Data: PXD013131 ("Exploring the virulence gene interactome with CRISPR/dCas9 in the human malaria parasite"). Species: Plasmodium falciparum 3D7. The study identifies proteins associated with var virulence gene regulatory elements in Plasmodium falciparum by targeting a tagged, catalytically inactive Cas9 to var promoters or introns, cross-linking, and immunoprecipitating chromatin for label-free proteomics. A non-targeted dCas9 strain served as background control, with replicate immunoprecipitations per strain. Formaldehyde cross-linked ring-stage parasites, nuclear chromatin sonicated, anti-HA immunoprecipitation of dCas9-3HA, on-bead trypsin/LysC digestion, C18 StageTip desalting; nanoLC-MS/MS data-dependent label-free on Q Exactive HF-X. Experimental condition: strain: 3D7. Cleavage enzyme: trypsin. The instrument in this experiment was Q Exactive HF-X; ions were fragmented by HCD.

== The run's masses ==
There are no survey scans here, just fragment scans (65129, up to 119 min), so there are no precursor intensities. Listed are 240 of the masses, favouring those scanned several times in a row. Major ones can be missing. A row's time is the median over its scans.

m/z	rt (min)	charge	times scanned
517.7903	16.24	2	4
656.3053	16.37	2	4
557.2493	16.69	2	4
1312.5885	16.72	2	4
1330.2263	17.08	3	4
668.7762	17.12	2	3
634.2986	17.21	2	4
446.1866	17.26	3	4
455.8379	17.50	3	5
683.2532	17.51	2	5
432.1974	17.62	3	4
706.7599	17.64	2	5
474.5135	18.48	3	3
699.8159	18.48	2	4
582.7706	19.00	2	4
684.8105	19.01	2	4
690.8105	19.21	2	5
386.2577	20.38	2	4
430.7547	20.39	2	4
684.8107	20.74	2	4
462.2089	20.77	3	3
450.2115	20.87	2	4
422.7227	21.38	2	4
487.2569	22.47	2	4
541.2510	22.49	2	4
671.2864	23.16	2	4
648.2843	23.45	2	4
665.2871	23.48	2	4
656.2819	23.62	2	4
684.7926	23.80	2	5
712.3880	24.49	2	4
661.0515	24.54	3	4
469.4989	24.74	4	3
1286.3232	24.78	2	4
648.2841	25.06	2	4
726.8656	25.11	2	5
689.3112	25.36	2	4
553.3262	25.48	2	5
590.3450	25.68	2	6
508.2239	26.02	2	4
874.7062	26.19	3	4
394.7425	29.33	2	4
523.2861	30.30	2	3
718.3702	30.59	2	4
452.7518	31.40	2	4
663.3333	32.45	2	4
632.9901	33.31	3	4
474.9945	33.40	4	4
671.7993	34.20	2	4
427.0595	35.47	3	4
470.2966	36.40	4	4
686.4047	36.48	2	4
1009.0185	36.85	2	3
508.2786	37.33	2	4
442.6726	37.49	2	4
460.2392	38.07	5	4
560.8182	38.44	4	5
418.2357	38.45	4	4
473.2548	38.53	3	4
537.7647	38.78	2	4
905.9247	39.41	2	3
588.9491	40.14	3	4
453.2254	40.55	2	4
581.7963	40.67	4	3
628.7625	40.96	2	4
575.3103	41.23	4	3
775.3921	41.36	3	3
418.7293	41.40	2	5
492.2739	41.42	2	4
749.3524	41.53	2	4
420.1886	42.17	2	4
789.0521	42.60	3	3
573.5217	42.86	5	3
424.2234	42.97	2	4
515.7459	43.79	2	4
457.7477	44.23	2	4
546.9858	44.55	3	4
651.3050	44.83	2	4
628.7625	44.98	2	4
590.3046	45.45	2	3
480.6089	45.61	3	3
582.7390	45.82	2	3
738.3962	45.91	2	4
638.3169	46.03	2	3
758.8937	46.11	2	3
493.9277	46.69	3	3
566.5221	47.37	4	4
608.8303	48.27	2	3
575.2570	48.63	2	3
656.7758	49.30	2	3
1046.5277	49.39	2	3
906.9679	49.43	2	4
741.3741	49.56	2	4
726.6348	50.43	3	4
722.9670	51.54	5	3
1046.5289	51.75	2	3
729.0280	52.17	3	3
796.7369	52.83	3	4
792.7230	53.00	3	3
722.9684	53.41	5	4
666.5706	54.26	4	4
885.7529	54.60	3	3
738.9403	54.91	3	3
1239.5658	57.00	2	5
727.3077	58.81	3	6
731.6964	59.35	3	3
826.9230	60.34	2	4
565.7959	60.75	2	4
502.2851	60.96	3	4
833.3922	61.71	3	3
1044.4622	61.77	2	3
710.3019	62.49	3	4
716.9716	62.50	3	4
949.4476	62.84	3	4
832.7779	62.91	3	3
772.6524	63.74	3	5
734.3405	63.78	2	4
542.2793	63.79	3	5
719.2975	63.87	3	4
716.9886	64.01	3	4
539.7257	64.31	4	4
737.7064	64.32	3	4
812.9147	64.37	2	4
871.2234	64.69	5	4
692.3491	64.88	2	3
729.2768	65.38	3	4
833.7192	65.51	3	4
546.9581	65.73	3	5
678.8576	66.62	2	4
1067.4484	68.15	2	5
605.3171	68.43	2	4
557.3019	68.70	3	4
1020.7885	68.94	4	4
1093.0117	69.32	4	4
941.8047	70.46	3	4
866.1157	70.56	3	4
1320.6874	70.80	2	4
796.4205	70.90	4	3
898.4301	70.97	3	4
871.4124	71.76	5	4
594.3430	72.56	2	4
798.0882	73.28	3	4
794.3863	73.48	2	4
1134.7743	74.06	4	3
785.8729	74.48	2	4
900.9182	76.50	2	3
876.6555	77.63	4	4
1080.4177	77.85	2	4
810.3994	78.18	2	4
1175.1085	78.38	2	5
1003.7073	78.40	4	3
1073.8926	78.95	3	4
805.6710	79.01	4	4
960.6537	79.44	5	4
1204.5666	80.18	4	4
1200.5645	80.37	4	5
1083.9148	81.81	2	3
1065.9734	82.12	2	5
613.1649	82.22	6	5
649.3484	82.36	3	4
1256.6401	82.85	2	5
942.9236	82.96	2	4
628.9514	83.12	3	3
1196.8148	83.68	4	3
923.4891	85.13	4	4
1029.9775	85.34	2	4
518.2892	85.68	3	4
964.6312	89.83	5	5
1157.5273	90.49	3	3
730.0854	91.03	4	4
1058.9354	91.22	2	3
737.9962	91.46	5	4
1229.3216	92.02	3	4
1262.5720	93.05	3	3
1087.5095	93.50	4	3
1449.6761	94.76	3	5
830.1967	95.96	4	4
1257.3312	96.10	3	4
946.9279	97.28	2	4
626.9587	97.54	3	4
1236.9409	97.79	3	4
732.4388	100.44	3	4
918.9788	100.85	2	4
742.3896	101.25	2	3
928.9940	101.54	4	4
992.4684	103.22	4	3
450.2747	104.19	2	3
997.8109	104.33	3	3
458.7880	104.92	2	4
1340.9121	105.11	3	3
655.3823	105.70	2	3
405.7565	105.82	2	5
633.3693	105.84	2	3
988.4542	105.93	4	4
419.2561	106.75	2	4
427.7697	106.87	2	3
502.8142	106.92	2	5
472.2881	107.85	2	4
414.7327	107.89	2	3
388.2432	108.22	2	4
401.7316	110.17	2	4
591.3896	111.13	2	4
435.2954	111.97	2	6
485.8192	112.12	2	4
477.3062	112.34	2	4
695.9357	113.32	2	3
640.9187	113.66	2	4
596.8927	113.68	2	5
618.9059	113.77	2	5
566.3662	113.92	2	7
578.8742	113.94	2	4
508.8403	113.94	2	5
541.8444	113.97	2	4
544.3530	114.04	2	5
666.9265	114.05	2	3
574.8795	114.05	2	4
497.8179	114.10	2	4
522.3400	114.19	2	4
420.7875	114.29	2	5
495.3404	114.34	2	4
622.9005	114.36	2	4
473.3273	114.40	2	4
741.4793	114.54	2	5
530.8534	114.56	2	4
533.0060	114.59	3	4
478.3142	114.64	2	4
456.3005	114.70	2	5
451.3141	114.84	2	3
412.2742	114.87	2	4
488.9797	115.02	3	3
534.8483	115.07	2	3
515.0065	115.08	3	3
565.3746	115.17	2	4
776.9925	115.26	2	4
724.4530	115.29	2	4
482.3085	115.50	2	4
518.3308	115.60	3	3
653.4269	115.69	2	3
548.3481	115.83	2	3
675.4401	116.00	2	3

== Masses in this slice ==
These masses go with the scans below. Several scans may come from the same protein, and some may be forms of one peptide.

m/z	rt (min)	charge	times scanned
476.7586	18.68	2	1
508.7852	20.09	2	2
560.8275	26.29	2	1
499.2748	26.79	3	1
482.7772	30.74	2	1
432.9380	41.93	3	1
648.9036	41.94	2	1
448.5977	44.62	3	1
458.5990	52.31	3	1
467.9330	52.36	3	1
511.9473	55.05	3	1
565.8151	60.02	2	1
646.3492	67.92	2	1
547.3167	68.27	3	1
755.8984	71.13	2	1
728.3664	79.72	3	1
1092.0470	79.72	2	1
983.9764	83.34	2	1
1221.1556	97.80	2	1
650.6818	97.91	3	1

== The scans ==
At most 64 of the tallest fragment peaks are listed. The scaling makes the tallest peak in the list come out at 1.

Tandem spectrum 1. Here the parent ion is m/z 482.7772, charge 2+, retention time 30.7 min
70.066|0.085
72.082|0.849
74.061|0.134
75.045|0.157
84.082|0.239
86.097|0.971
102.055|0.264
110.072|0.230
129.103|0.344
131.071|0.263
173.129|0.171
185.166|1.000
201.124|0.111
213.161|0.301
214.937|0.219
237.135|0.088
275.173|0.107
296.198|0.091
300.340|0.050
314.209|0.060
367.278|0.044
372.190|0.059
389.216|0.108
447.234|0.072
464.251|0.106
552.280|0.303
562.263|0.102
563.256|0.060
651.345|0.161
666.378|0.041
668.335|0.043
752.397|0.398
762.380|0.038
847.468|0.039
Proposed peptide: VLTVYNQK (near certain)
Source protein: 60S ribosomal protein L35, putative (PF3D7_1124900, Q8IIB4)
Peak identities: 275.173 y2, 389.216 y3, 552.280 y4, 651.345 y5, 752.397 y6, 213.161 b2, 314.209 b3, 129.103 y1-H2O, 372.190 y3-NH3, 847.468 y7-H2O, 296.198 b3-H2O, 185.166 a2, 173.129 internal TV-CO, 201.124 internal TV, 72.082 immonium V, 74.061 immonium T, 84.082 immonium K-NH3, 86.097 immonium L/I

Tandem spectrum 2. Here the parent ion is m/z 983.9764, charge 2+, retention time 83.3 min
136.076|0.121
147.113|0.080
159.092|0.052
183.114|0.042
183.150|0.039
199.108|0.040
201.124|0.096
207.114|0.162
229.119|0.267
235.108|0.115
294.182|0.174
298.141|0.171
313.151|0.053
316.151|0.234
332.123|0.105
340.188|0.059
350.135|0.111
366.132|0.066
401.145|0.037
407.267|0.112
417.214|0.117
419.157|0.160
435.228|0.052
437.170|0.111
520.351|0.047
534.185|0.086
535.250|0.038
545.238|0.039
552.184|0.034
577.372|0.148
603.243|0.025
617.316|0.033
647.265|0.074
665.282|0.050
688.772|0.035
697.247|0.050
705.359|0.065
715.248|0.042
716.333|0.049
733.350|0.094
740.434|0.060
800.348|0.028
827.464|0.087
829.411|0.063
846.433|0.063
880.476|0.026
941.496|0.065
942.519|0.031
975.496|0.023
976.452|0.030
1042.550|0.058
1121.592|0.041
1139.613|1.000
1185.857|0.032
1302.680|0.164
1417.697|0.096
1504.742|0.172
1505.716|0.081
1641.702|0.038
Proposed peptide: IDSFSDYPTNSYGLIFK (near certain)
Source protein: Nucleolar protein 56 (PF3D7_1118500, Q8III3)
Peak identities: 147.113 y1, 294.182 y2, 407.267 y3, 520.351 y4, 577.372 y5, 740.434 y6, 827.464 y7, 941.496 y8, 1042.550 y9, 1139.613 y10, 1302.680 y11, 1417.697 y12, 1504.742 y13, 229.119 b2, 316.151 b3, 665.282 b6, 1121.592 y10-H2O, 298.141 b3-H2O, 647.265 b6-H2O, 201.124 a2, 199.108 internal PT, 207.114 internal SF-CO, 235.108 internal SF, 313.151 internal PTN, 332.123 internal DSF-H2O, 350.135 internal DSF, 366.132 internal SDY, 437.170 internal DSFS, 136.076 immonium Y

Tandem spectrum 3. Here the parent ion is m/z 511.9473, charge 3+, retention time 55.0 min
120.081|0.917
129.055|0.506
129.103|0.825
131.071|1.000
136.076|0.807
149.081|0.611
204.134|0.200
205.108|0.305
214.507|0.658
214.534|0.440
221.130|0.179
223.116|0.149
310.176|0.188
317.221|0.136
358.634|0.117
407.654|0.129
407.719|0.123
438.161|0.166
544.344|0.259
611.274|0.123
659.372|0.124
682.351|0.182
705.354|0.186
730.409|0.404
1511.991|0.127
Proposed peptide: NKYELGVADINLGK (very likely)
Source protein: Nucleolar protein 56 (PF3D7_1118500, Q8III3)
Peak identities: 204.134 y2, 317.221 y3, 544.344 y5, 659.372 y6, 730.409 y7, 705.354 b6, 129.103 y1-H2O, 136.076 immonium Y

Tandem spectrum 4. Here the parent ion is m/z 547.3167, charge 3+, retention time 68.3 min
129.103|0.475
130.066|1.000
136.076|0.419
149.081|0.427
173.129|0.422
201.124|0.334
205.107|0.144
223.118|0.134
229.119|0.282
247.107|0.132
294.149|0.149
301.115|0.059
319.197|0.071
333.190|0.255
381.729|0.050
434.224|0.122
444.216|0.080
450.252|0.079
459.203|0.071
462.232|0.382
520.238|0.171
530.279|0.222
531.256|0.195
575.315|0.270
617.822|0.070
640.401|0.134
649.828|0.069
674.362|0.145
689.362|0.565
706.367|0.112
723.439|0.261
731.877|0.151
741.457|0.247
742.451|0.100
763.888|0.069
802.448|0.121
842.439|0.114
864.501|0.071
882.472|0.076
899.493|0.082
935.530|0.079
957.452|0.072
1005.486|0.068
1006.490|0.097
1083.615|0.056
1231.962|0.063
Proposed peptide: GLDKILTPLNIEGTR (near certain)
Source protein: CCT-beta (PF3D7_0306800, O97247)
Peak identities: 333.190 y3, 462.232 y4, 575.315 y5, 689.362 y6, 802.448 y7, 899.493 y8, 450.252 y8^2, 640.401 b6, 741.457 b7, 444.216 y4-H2O, 882.472 y8-NH3, 723.439 b7-H2O

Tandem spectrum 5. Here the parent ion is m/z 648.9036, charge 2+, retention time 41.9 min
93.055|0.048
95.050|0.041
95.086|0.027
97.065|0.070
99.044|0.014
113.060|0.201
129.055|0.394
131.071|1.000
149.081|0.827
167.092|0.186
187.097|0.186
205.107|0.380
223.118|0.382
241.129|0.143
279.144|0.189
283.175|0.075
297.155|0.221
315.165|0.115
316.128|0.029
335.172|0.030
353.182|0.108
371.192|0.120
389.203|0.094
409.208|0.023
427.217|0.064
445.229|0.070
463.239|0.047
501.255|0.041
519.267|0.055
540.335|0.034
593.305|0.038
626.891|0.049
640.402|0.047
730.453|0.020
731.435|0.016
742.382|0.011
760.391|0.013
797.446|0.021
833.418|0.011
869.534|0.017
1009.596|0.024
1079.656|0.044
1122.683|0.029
Proposed peptide: VTPIRTEVIIR (very likely)
Source protein: 40S ribosomal protein S3 (PF3D7_1465900, Q8IKH8)
Peak identities: 730.453 y6, 797.446 b7, 1009.596 b9, 1122.683 b10, 869.534 y7-NH3, 1079.656 y9-NH3, 540.335 y9-NH3^2, 640.402 parent-NH3^2

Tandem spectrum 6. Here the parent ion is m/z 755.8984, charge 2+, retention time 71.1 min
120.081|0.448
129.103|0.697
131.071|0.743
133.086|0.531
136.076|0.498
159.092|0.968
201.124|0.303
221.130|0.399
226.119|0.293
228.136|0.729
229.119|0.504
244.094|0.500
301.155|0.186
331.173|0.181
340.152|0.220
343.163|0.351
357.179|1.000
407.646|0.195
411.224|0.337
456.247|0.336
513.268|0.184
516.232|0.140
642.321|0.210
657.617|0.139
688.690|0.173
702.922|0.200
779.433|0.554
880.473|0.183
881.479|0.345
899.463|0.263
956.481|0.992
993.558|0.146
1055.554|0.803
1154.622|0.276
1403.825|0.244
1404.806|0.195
Proposed peptide: INEVVGSGINSFFK (very likely)
Source protein: HECT-type E3 ubiquitin transferase (PF3D7_0704600, C0H4K6)
Peak identities: 642.321 y5, 899.463 y8, 956.481 y9, 1055.554 y10, 1154.622 y11, 228.136 b2, 357.179 b3, 456.247 b4, 129.103 y1-H2O, 340.152 b3-NH3, 343.163 internal NEV, 120.081 immonium F

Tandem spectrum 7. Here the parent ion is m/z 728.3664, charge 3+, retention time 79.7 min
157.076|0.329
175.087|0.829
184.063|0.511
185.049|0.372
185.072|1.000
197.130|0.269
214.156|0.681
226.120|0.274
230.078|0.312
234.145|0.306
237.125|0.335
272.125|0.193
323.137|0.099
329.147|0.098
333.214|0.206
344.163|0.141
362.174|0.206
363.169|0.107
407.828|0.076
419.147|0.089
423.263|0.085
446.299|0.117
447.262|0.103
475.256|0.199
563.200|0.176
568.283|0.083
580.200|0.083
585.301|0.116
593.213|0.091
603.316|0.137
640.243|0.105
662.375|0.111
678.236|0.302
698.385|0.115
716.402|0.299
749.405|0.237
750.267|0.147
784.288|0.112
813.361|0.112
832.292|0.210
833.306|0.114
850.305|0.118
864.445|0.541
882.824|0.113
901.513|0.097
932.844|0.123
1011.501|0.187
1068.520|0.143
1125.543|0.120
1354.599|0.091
Proposed peptide: QIPTYILDNGGFDSSEIVSK (near certain)
Source protein: CCT-beta (PF3D7_0306800, O97247)
Peak identities: 234.145 y2, 333.214 y3, 446.299 y4, 662.375 y6, 749.405 y7, 864.445 y8, 1011.501 y9, 1068.520 y10, 1125.543 y11, 1354.599 y13, 603.316 b5, 716.402 b6, 585.301 b5-H2O, 698.385 b6-H2O, 214.156 a2, 344.163 internal PTY-H2O, 362.174 internal PTY, 475.256 internal IPTY

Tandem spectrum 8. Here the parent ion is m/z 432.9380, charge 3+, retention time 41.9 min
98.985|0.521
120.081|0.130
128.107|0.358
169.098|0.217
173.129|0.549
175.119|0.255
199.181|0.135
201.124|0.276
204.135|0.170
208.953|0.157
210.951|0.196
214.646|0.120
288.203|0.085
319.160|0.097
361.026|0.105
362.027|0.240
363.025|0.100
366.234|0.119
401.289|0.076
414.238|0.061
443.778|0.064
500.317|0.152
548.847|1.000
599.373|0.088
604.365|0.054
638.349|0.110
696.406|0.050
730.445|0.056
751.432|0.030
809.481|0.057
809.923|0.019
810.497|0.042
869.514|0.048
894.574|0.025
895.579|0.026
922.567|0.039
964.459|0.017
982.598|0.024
Proposed peptide: VTPIRTEVIIR (near certain)
Source protein: 40S ribosomal protein S3 (PF3D7_1465900, Q8IKH8)
Peak identities: 175.119 y1, 288.203 y2, 401.289 y3, 730.445 y6, 443.778 y7^2, 500.317 y8^2, 548.847 y9^2, 366.234 y9^3, 599.373 y10^2, 201.124 b2, 982.598 y8-NH3, 173.129 a2, 696.406 internal PIRTEV

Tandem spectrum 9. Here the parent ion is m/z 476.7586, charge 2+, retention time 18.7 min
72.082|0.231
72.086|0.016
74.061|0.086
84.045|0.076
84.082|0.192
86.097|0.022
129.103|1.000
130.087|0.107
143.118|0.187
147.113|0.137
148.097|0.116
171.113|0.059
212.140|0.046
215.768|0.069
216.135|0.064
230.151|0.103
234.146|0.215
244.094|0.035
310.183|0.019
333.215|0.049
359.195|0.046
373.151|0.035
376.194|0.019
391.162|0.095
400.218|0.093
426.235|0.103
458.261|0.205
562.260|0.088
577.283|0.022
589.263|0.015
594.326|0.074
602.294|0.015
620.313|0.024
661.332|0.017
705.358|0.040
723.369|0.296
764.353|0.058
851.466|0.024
Proposed peptide: TKENFVSK (near certain)
Source protein: 60S ribosomal protein L10, putative (PF3D7_1414300, Q8ILV2)
Peak identities: 147.113 y1, 234.146 y2, 333.215 y3, 594.326 y5, 723.369 y6, 851.466 y7, 426.235 y7^2, 230.151 b2, 359.195 b3, 129.103 y1-H2O, 130.087 y1-NH3, 216.135 y2-H2O, 705.358 y6-H2O, 212.140 b2-H2O, 602.294 b5-H2O, 74.061 a1, 244.094 internal EN, 373.151 internal ENF-H2O, 391.162 internal ENF, 72.082 immonium V, 84.045 immonium E-H2O, 84.082 immonium K-NH3

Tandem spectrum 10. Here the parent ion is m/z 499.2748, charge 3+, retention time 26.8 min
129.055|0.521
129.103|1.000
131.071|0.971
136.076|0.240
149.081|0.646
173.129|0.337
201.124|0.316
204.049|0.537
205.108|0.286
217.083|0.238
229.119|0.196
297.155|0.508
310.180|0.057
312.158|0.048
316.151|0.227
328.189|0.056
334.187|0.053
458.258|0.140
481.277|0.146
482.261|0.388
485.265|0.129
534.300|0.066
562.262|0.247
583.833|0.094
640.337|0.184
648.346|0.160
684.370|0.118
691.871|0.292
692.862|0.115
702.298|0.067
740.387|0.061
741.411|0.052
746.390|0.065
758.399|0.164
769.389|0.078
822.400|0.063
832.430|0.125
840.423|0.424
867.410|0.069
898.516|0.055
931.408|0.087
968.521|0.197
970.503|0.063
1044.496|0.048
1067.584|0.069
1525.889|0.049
Proposed peptide: LSEVVKAEVQHEK (near certain)
Source protein: Mitochondrial acidic protein MAM33, putative (PF3D7_1434800, Q8ILB6)
Peak identities: 640.337 y5, 769.389 y6, 840.423 y7, 968.521 y8, 1067.584 y9, 534.300 y9^2, 583.833 y10^2, 648.346 y11^2, 691.871 y12^2, 201.124 b2, 129.103 y1-H2O, 822.400 y7-H2O, 312.158 b3-H2O, 173.129 a2, 310.180 internal EVV-H2O, 316.151 internal SEV, 328.189 internal EVV

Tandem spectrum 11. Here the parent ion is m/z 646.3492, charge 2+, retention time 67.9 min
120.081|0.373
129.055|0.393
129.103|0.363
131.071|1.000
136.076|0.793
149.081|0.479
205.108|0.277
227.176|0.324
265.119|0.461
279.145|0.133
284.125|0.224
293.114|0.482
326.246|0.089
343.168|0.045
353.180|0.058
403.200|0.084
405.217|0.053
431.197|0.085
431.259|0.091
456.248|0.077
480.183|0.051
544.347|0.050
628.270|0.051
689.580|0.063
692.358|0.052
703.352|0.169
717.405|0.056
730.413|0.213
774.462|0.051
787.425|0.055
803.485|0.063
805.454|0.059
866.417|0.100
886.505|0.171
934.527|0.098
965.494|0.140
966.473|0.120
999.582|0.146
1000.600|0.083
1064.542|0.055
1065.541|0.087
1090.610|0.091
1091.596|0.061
Proposed peptide: YELGVADINLGK (very likely)
Source protein: Nucleolar protein 56 (PF3D7_1118500, Q8III3)
Peak identities: 431.259 y4, 544.347 y5, 730.413 y7, 886.505 y9, 999.582 y10, 293.114 b2, 129.103 y1-H2O, 265.119 a2, 456.248 internal DINL, 136.076 immonium Y

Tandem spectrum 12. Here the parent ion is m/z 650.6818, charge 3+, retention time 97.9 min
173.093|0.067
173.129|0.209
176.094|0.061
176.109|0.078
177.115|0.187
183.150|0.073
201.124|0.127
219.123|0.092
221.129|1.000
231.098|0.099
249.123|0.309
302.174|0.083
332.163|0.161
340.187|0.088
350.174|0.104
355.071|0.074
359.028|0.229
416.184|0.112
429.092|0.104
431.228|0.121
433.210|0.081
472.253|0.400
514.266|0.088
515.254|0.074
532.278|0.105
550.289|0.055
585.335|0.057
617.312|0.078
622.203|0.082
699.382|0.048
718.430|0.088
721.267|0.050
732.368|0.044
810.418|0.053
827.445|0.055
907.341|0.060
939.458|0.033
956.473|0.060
Proposed peptide: ATTFLLSFLEQNLPNNK (very likely)
Source protein: Nucleolar protein 56 (PF3D7_1118500, Q8III3)
Peak identities: 472.253 y4, 585.335 y5, 699.382 y6, 827.445 y7, 956.473 y8, 173.093 b2, 810.418 y7-NH3, 939.458 y8-NH3

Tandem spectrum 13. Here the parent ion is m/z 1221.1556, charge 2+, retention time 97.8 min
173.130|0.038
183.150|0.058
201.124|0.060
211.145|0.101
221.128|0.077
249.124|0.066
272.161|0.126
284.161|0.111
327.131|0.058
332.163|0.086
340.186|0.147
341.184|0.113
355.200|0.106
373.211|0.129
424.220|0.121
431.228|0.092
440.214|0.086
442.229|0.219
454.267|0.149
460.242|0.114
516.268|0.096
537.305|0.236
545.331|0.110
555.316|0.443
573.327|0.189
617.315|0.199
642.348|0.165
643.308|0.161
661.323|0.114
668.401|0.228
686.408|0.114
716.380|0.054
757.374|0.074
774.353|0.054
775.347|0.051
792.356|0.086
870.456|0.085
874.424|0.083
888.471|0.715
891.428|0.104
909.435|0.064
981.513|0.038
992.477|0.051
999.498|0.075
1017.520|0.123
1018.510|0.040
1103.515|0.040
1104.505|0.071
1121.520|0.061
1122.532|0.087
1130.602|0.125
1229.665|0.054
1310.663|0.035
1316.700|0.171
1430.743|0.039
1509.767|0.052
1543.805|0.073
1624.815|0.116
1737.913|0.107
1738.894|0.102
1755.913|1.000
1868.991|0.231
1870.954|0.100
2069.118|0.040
Proposed peptide: TGLTSILPDNISVLEPKTDTVDL (near certain)
Source protein: 40S ribosomal protein S3 (PF3D7_1465900, Q8IKH8)
Peak identities: 888.471 y8, 1017.520 y9, 1130.602 y10, 1229.665 y11, 1316.700 y12, 1543.805 y14, 1755.913 y16, 1868.991 y17, 2069.118 y19, 272.161 b3, 373.211 b4, 460.242 b5, 573.327 b6, 686.408 b7, 870.456 y8-H2O, 999.498 y9-H2O, 1737.913 y16-H2O, 1738.894 y16-NH3, 355.200 b4-H2O, 442.229 b5-H2O, 555.316 b6-H2O, 668.401 b7-H2O, 545.331 a6, 173.130 internal SI-CO, 183.150 internal LP-CO, 201.124 internal SI, 211.145 internal LP, 327.131 internal PDN, 340.186 internal LEP, 440.214 internal LPDN, 642.348 internal PKTDTV

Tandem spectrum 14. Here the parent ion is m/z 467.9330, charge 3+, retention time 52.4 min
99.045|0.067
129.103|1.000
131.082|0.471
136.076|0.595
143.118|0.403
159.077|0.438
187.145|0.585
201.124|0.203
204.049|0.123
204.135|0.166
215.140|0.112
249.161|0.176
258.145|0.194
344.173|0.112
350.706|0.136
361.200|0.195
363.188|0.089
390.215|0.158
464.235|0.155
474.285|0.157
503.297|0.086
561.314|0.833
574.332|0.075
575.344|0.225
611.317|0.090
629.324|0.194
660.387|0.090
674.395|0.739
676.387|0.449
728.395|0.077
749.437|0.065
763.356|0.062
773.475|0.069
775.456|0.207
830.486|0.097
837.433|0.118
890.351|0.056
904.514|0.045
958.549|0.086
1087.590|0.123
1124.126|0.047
Proposed peptide: VSKEQGVLSLWR (near certain)
Source protein: ADP/ATP translocase (PF3D7_1037300, Q8IJ34)
Peak identities: 361.200 y2, 474.285 y3, 561.314 y4, 674.395 y5, 773.475 y6, 830.486 y7, 958.549 y8, 1087.590 y9, 629.324 b6, 728.395 b7, 344.173 y2-NH3, 611.317 b6-H2O
Apparently also in the isolation window: TLDKYGLIKYPLTSEK (4+), giving 215.140 b2, 363.188 y3, 464.235 y4, 837.433 y7, 904.514 b8

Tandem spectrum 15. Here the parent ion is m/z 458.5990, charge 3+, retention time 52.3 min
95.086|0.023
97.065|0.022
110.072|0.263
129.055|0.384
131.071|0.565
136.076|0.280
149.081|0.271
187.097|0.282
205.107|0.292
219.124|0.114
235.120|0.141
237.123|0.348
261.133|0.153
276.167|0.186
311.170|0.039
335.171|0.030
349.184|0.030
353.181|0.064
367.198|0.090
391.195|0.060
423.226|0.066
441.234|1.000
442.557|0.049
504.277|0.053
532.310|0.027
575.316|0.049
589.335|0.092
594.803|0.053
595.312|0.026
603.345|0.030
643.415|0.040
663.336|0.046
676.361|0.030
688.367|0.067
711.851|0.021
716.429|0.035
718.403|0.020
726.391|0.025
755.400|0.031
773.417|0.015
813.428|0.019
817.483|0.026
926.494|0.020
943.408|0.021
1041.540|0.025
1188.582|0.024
Proposed peptide: VKIM[Oxidation]LPTAIDTR (very likely)
Source protein: 40S ribosomal protein S3 (PF3D7_1465900, Q8IKH8)
Peak identities: 276.167 y2, 391.195 y3, 504.277 y4, 575.316 y5, 676.361 y6, 773.417 y7, 187.097 y3-H2O^2, 755.400 y7-H2O

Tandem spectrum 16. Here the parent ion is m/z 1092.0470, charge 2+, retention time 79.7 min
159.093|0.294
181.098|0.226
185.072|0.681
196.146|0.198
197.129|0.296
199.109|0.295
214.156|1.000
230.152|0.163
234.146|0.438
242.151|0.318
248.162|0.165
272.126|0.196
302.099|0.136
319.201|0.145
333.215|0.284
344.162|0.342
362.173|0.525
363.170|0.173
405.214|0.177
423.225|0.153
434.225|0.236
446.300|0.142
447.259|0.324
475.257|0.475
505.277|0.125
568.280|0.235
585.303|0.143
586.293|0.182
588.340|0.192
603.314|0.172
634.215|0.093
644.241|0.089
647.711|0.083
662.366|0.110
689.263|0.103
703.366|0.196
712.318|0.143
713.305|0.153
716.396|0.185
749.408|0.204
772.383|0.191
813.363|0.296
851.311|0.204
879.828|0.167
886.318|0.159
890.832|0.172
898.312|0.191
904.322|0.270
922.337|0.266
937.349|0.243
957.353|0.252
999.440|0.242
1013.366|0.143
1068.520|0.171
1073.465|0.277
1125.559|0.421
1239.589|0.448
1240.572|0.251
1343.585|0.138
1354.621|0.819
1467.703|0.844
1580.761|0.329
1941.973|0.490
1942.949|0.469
The same neutral mass as scan 7, at another charge and at about the same time. Shared peaks include scan 7's y2, y3, y4, y6, y7, y10, y11 and y13.
Proposed peptide: QIPTYILDNGGFDSSEIVSK (near certain)
Source protein: CCT-beta (PF3D7_0306800, O97247)
Peak identities: 234.146 y2, 333.215 y3, 446.300 y4, 662.366 y6, 749.408 y7, 1068.520 y10, 1125.559 y11, 1239.589 y12, 1354.621 y13, 1467.703 y14, 1941.973 y18, 242.151 b2, 603.314 b5, 716.396 b6, 423.225 b4-NH3, 585.303 b5-H2O, 586.293 b5-NH3, 214.156 a2, 344.162 internal PTY-H2O, 362.173 internal PTY, 475.257 internal IPTY, 588.340 internal PTYIL, 703.366 internal PTYILD

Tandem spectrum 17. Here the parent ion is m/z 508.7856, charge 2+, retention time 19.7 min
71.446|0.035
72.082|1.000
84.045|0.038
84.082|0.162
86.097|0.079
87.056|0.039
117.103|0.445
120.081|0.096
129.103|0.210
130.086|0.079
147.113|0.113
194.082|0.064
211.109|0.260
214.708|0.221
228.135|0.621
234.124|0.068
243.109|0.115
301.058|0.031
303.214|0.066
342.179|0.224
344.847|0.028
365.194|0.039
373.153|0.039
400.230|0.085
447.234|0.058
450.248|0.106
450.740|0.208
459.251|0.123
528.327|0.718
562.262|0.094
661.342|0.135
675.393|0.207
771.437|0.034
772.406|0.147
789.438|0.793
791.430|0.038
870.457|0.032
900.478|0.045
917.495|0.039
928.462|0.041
Proposed peptide: VQNFPQRK (near certain)
Source protein: 60S ribosomal protein L35, putative (PF3D7_1124900, Q8IIB4)
Peak identities: 147.113 y1, 303.214 y2, 528.327 y4, 675.393 y5, 789.438 y6, 917.495 y7, 459.251 y7^2, 228.135 b2, 342.179 b3, 870.457 b7, 129.103 y1-H2O, 130.086 y1-NH3, 772.406 y6-NH3, 900.478 y7-NH3, 450.740 y7-NH3^2, 211.109 b2-NH3, 243.109 internal QN, 72.082 immonium V, 84.045 immonium Q-NH3, 84.082 immonium K-NH3, 87.056 immonium N, 120.081 immonium F

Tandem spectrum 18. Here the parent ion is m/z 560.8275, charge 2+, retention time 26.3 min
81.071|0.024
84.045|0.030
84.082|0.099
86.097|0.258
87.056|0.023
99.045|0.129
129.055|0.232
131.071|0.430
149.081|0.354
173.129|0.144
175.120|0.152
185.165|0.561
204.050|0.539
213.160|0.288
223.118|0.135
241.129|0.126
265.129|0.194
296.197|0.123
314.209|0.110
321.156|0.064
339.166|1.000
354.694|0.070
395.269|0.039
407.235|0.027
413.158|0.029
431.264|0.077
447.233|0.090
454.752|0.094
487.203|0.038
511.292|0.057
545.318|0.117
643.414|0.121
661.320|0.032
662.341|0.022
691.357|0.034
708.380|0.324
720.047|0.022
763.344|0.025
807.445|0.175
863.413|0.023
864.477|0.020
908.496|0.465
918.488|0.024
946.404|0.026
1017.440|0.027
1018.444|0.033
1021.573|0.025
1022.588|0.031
Compared with scan 1, this peptide measures about 156.10 Da heavier. Shared peaks include that scan's b2 and b3. Moved by the same mass: scan 1's y3 to 545.318 (y4 here), y4 to 708.380 (y5 here), y5 to 807.445 (y6 here), y6 to 908.496 (y7 here).
Proposed peptide: VLTVYNQKR (near certain)
Source protein: 60S ribosomal protein L35, putative (PF3D7_1124900, Q8IIB4)
Peak identities: 175.120 y1, 545.318 y4, 708.380 y5, 354.694 y5^2, 807.445 y6, 908.496 y7, 454.752 y7^2, 1021.573 y8, 511.292 y8^2, 213.160 b2, 314.209 b3, 691.357 y5-NH3, 296.197 b3-H2O, 395.269 b4-H2O, 185.165 a2, 84.045 immonium Q-NH3, 84.082 immonium K-NH3, 86.097 immonium L/I, 87.056 immonium N

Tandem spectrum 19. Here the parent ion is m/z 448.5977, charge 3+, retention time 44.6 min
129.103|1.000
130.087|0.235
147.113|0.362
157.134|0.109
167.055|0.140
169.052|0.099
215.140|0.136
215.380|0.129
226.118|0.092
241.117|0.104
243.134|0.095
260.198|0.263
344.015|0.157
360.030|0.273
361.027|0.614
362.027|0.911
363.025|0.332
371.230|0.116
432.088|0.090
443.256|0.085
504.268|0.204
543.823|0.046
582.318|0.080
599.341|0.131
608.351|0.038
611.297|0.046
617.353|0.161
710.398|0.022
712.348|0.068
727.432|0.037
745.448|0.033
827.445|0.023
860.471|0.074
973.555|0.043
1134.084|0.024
Proposed peptide: KELLDKLDELK (near certain)
Source protein: 60S ribosomal protein L35, putative (PF3D7_1124900, Q8IIB4)
Peak identities: 147.113 y1, 260.198 y2, 504.268 y4, 617.353 y5, 745.448 y6, 860.471 y7, 973.555 y8, 543.823 y9^2, 608.351 y10^2, 371.230 b3, 599.341 b5, 727.432 b6, 129.103 y1-H2O, 130.087 y1-NH3, 241.117 b2-NH3, 582.318 b5-NH3

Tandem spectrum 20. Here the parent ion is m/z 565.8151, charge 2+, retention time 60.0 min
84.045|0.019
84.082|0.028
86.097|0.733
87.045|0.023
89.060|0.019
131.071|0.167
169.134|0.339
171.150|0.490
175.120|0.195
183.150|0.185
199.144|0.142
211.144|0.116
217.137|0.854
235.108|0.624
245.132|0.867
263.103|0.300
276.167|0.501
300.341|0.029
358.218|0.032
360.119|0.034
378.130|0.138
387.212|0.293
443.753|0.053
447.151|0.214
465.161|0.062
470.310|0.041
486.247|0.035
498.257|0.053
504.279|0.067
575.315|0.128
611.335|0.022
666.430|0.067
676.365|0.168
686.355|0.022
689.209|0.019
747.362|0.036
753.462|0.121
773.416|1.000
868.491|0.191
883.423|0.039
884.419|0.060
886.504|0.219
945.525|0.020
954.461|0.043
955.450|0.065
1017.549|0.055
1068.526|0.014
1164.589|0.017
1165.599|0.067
Compared with scan 15, this peptide measures about 243.16 Da lighter. Recurring here: scan 15's y2, y4, y5, y6 and y7.
Proposed peptide: IMLPTAIDTR (near certain)
Source protein: 40S ribosomal protein S3 (PF3D7_1465900, Q8IKH8)
Peak identities: 175.120 y1, 276.167 y2, 504.279 y4, 575.315 y5, 676.365 y6, 773.416 y7, 387.212 y7^2, 886.504 y8, 443.753 y8^2, 1017.549 y9, 245.132 b2, 358.218 b3, 868.491 y8-H2O, 217.137 a2, 183.150 internal LP-CO, 211.144 internal LP, 498.257 internal PTAID, 86.097 immonium L/I

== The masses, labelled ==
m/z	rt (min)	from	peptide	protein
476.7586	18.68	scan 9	TKENFVSK	60S ribosomal protein L10, putative (Q8ILV2)
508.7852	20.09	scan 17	VQNFPQRK	60S ribosomal protein L35, putative (Q8IIB4)
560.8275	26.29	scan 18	VLTVYNQKR	60S ribosomal protein L35, putative (Q8IIB4)
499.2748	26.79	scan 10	LSEVVKAEVQHEK	Mitochondrial acidic protein MAM33, putative (Q8ILB6)
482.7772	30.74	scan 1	VLTVYNQK	60S ribosomal protein L35, putative (Q8IIB4)
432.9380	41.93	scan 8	VTPIRTEVIIR	40S ribosomal protein S3 (Q8IKH8)
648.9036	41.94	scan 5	VTPIRTEVIIR	40S ribosomal protein S3 (Q8IKH8)
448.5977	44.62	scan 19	KELLDKLDELK	60S ribosomal protein L35, putative (Q8IIB4)
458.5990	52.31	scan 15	VKIM[Oxidation]LPTAIDTR	40S ribosomal protein S3 (Q8IKH8)
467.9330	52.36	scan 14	VSKEQGVLSLWR	ADP/ATP translocase (Q8IJ34)
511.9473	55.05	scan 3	NKYELGVADINLGK	Nucleolar protein 56 (Q8III3)
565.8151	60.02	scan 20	IMLPTAIDTR	40S ribosomal protein S3 (Q8IKH8)
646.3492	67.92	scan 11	YELGVADINLGK	Nucleolar protein 56 (Q8III3)
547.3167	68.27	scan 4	GLDKILTPLNIEGTR	CCT-beta (O97247)
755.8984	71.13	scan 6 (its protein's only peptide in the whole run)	INEVVGSGINSFFK	HECT-type E3 ubiquitin transferase (C0H4K6) (rests on one peptide)
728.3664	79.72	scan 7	QIPTYILDNGGFDSSEIVSK	CCT-beta (O97247)
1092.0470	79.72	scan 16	QIPTYILDNGGFDSSEIVSK	CCT-beta (O97247)
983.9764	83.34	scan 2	IDSFSDYPTNSYGLIFK	Nucleolar protein 56 (Q8III3)
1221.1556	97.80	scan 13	TGLTSILPDNISVLEPKTDTVDL	40S ribosomal protein S3 (Q8IKH8)
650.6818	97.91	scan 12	ATTFLLSFLEQNLPNNK	Nucleolar protein 56 (Q8III3)

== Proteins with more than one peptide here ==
- Scans 1, 17, 18 and 19: 4 peptides of 60S ribosomal protein L35, putative (PF3D7_1124900, Q8IIB4). These scans cover residues 15-25, 56-64 and 110-117 of its 124 residues.
- Scans 2, 3, 11 and 12: 4 peptides of Nucleolar protein 56 (PF3D7_1118500, Q8III3). These scans cover residues 71-101 and 384-400 of its 594 residues.
- Scans 4, 7 and 16: 2 peptides of CCT-beta (PF3D7_0306800, O97247). These scans cover residues 45-59 and 447-466 of its 533 residues.
- Scans 5, 8, 13, 15 and 20: 4 peptides of 40S ribosomal protein S3 (PF3D7_1465900, Q8IKH8). These scans cover residues 41-51 and 187-221 of its 221 residues.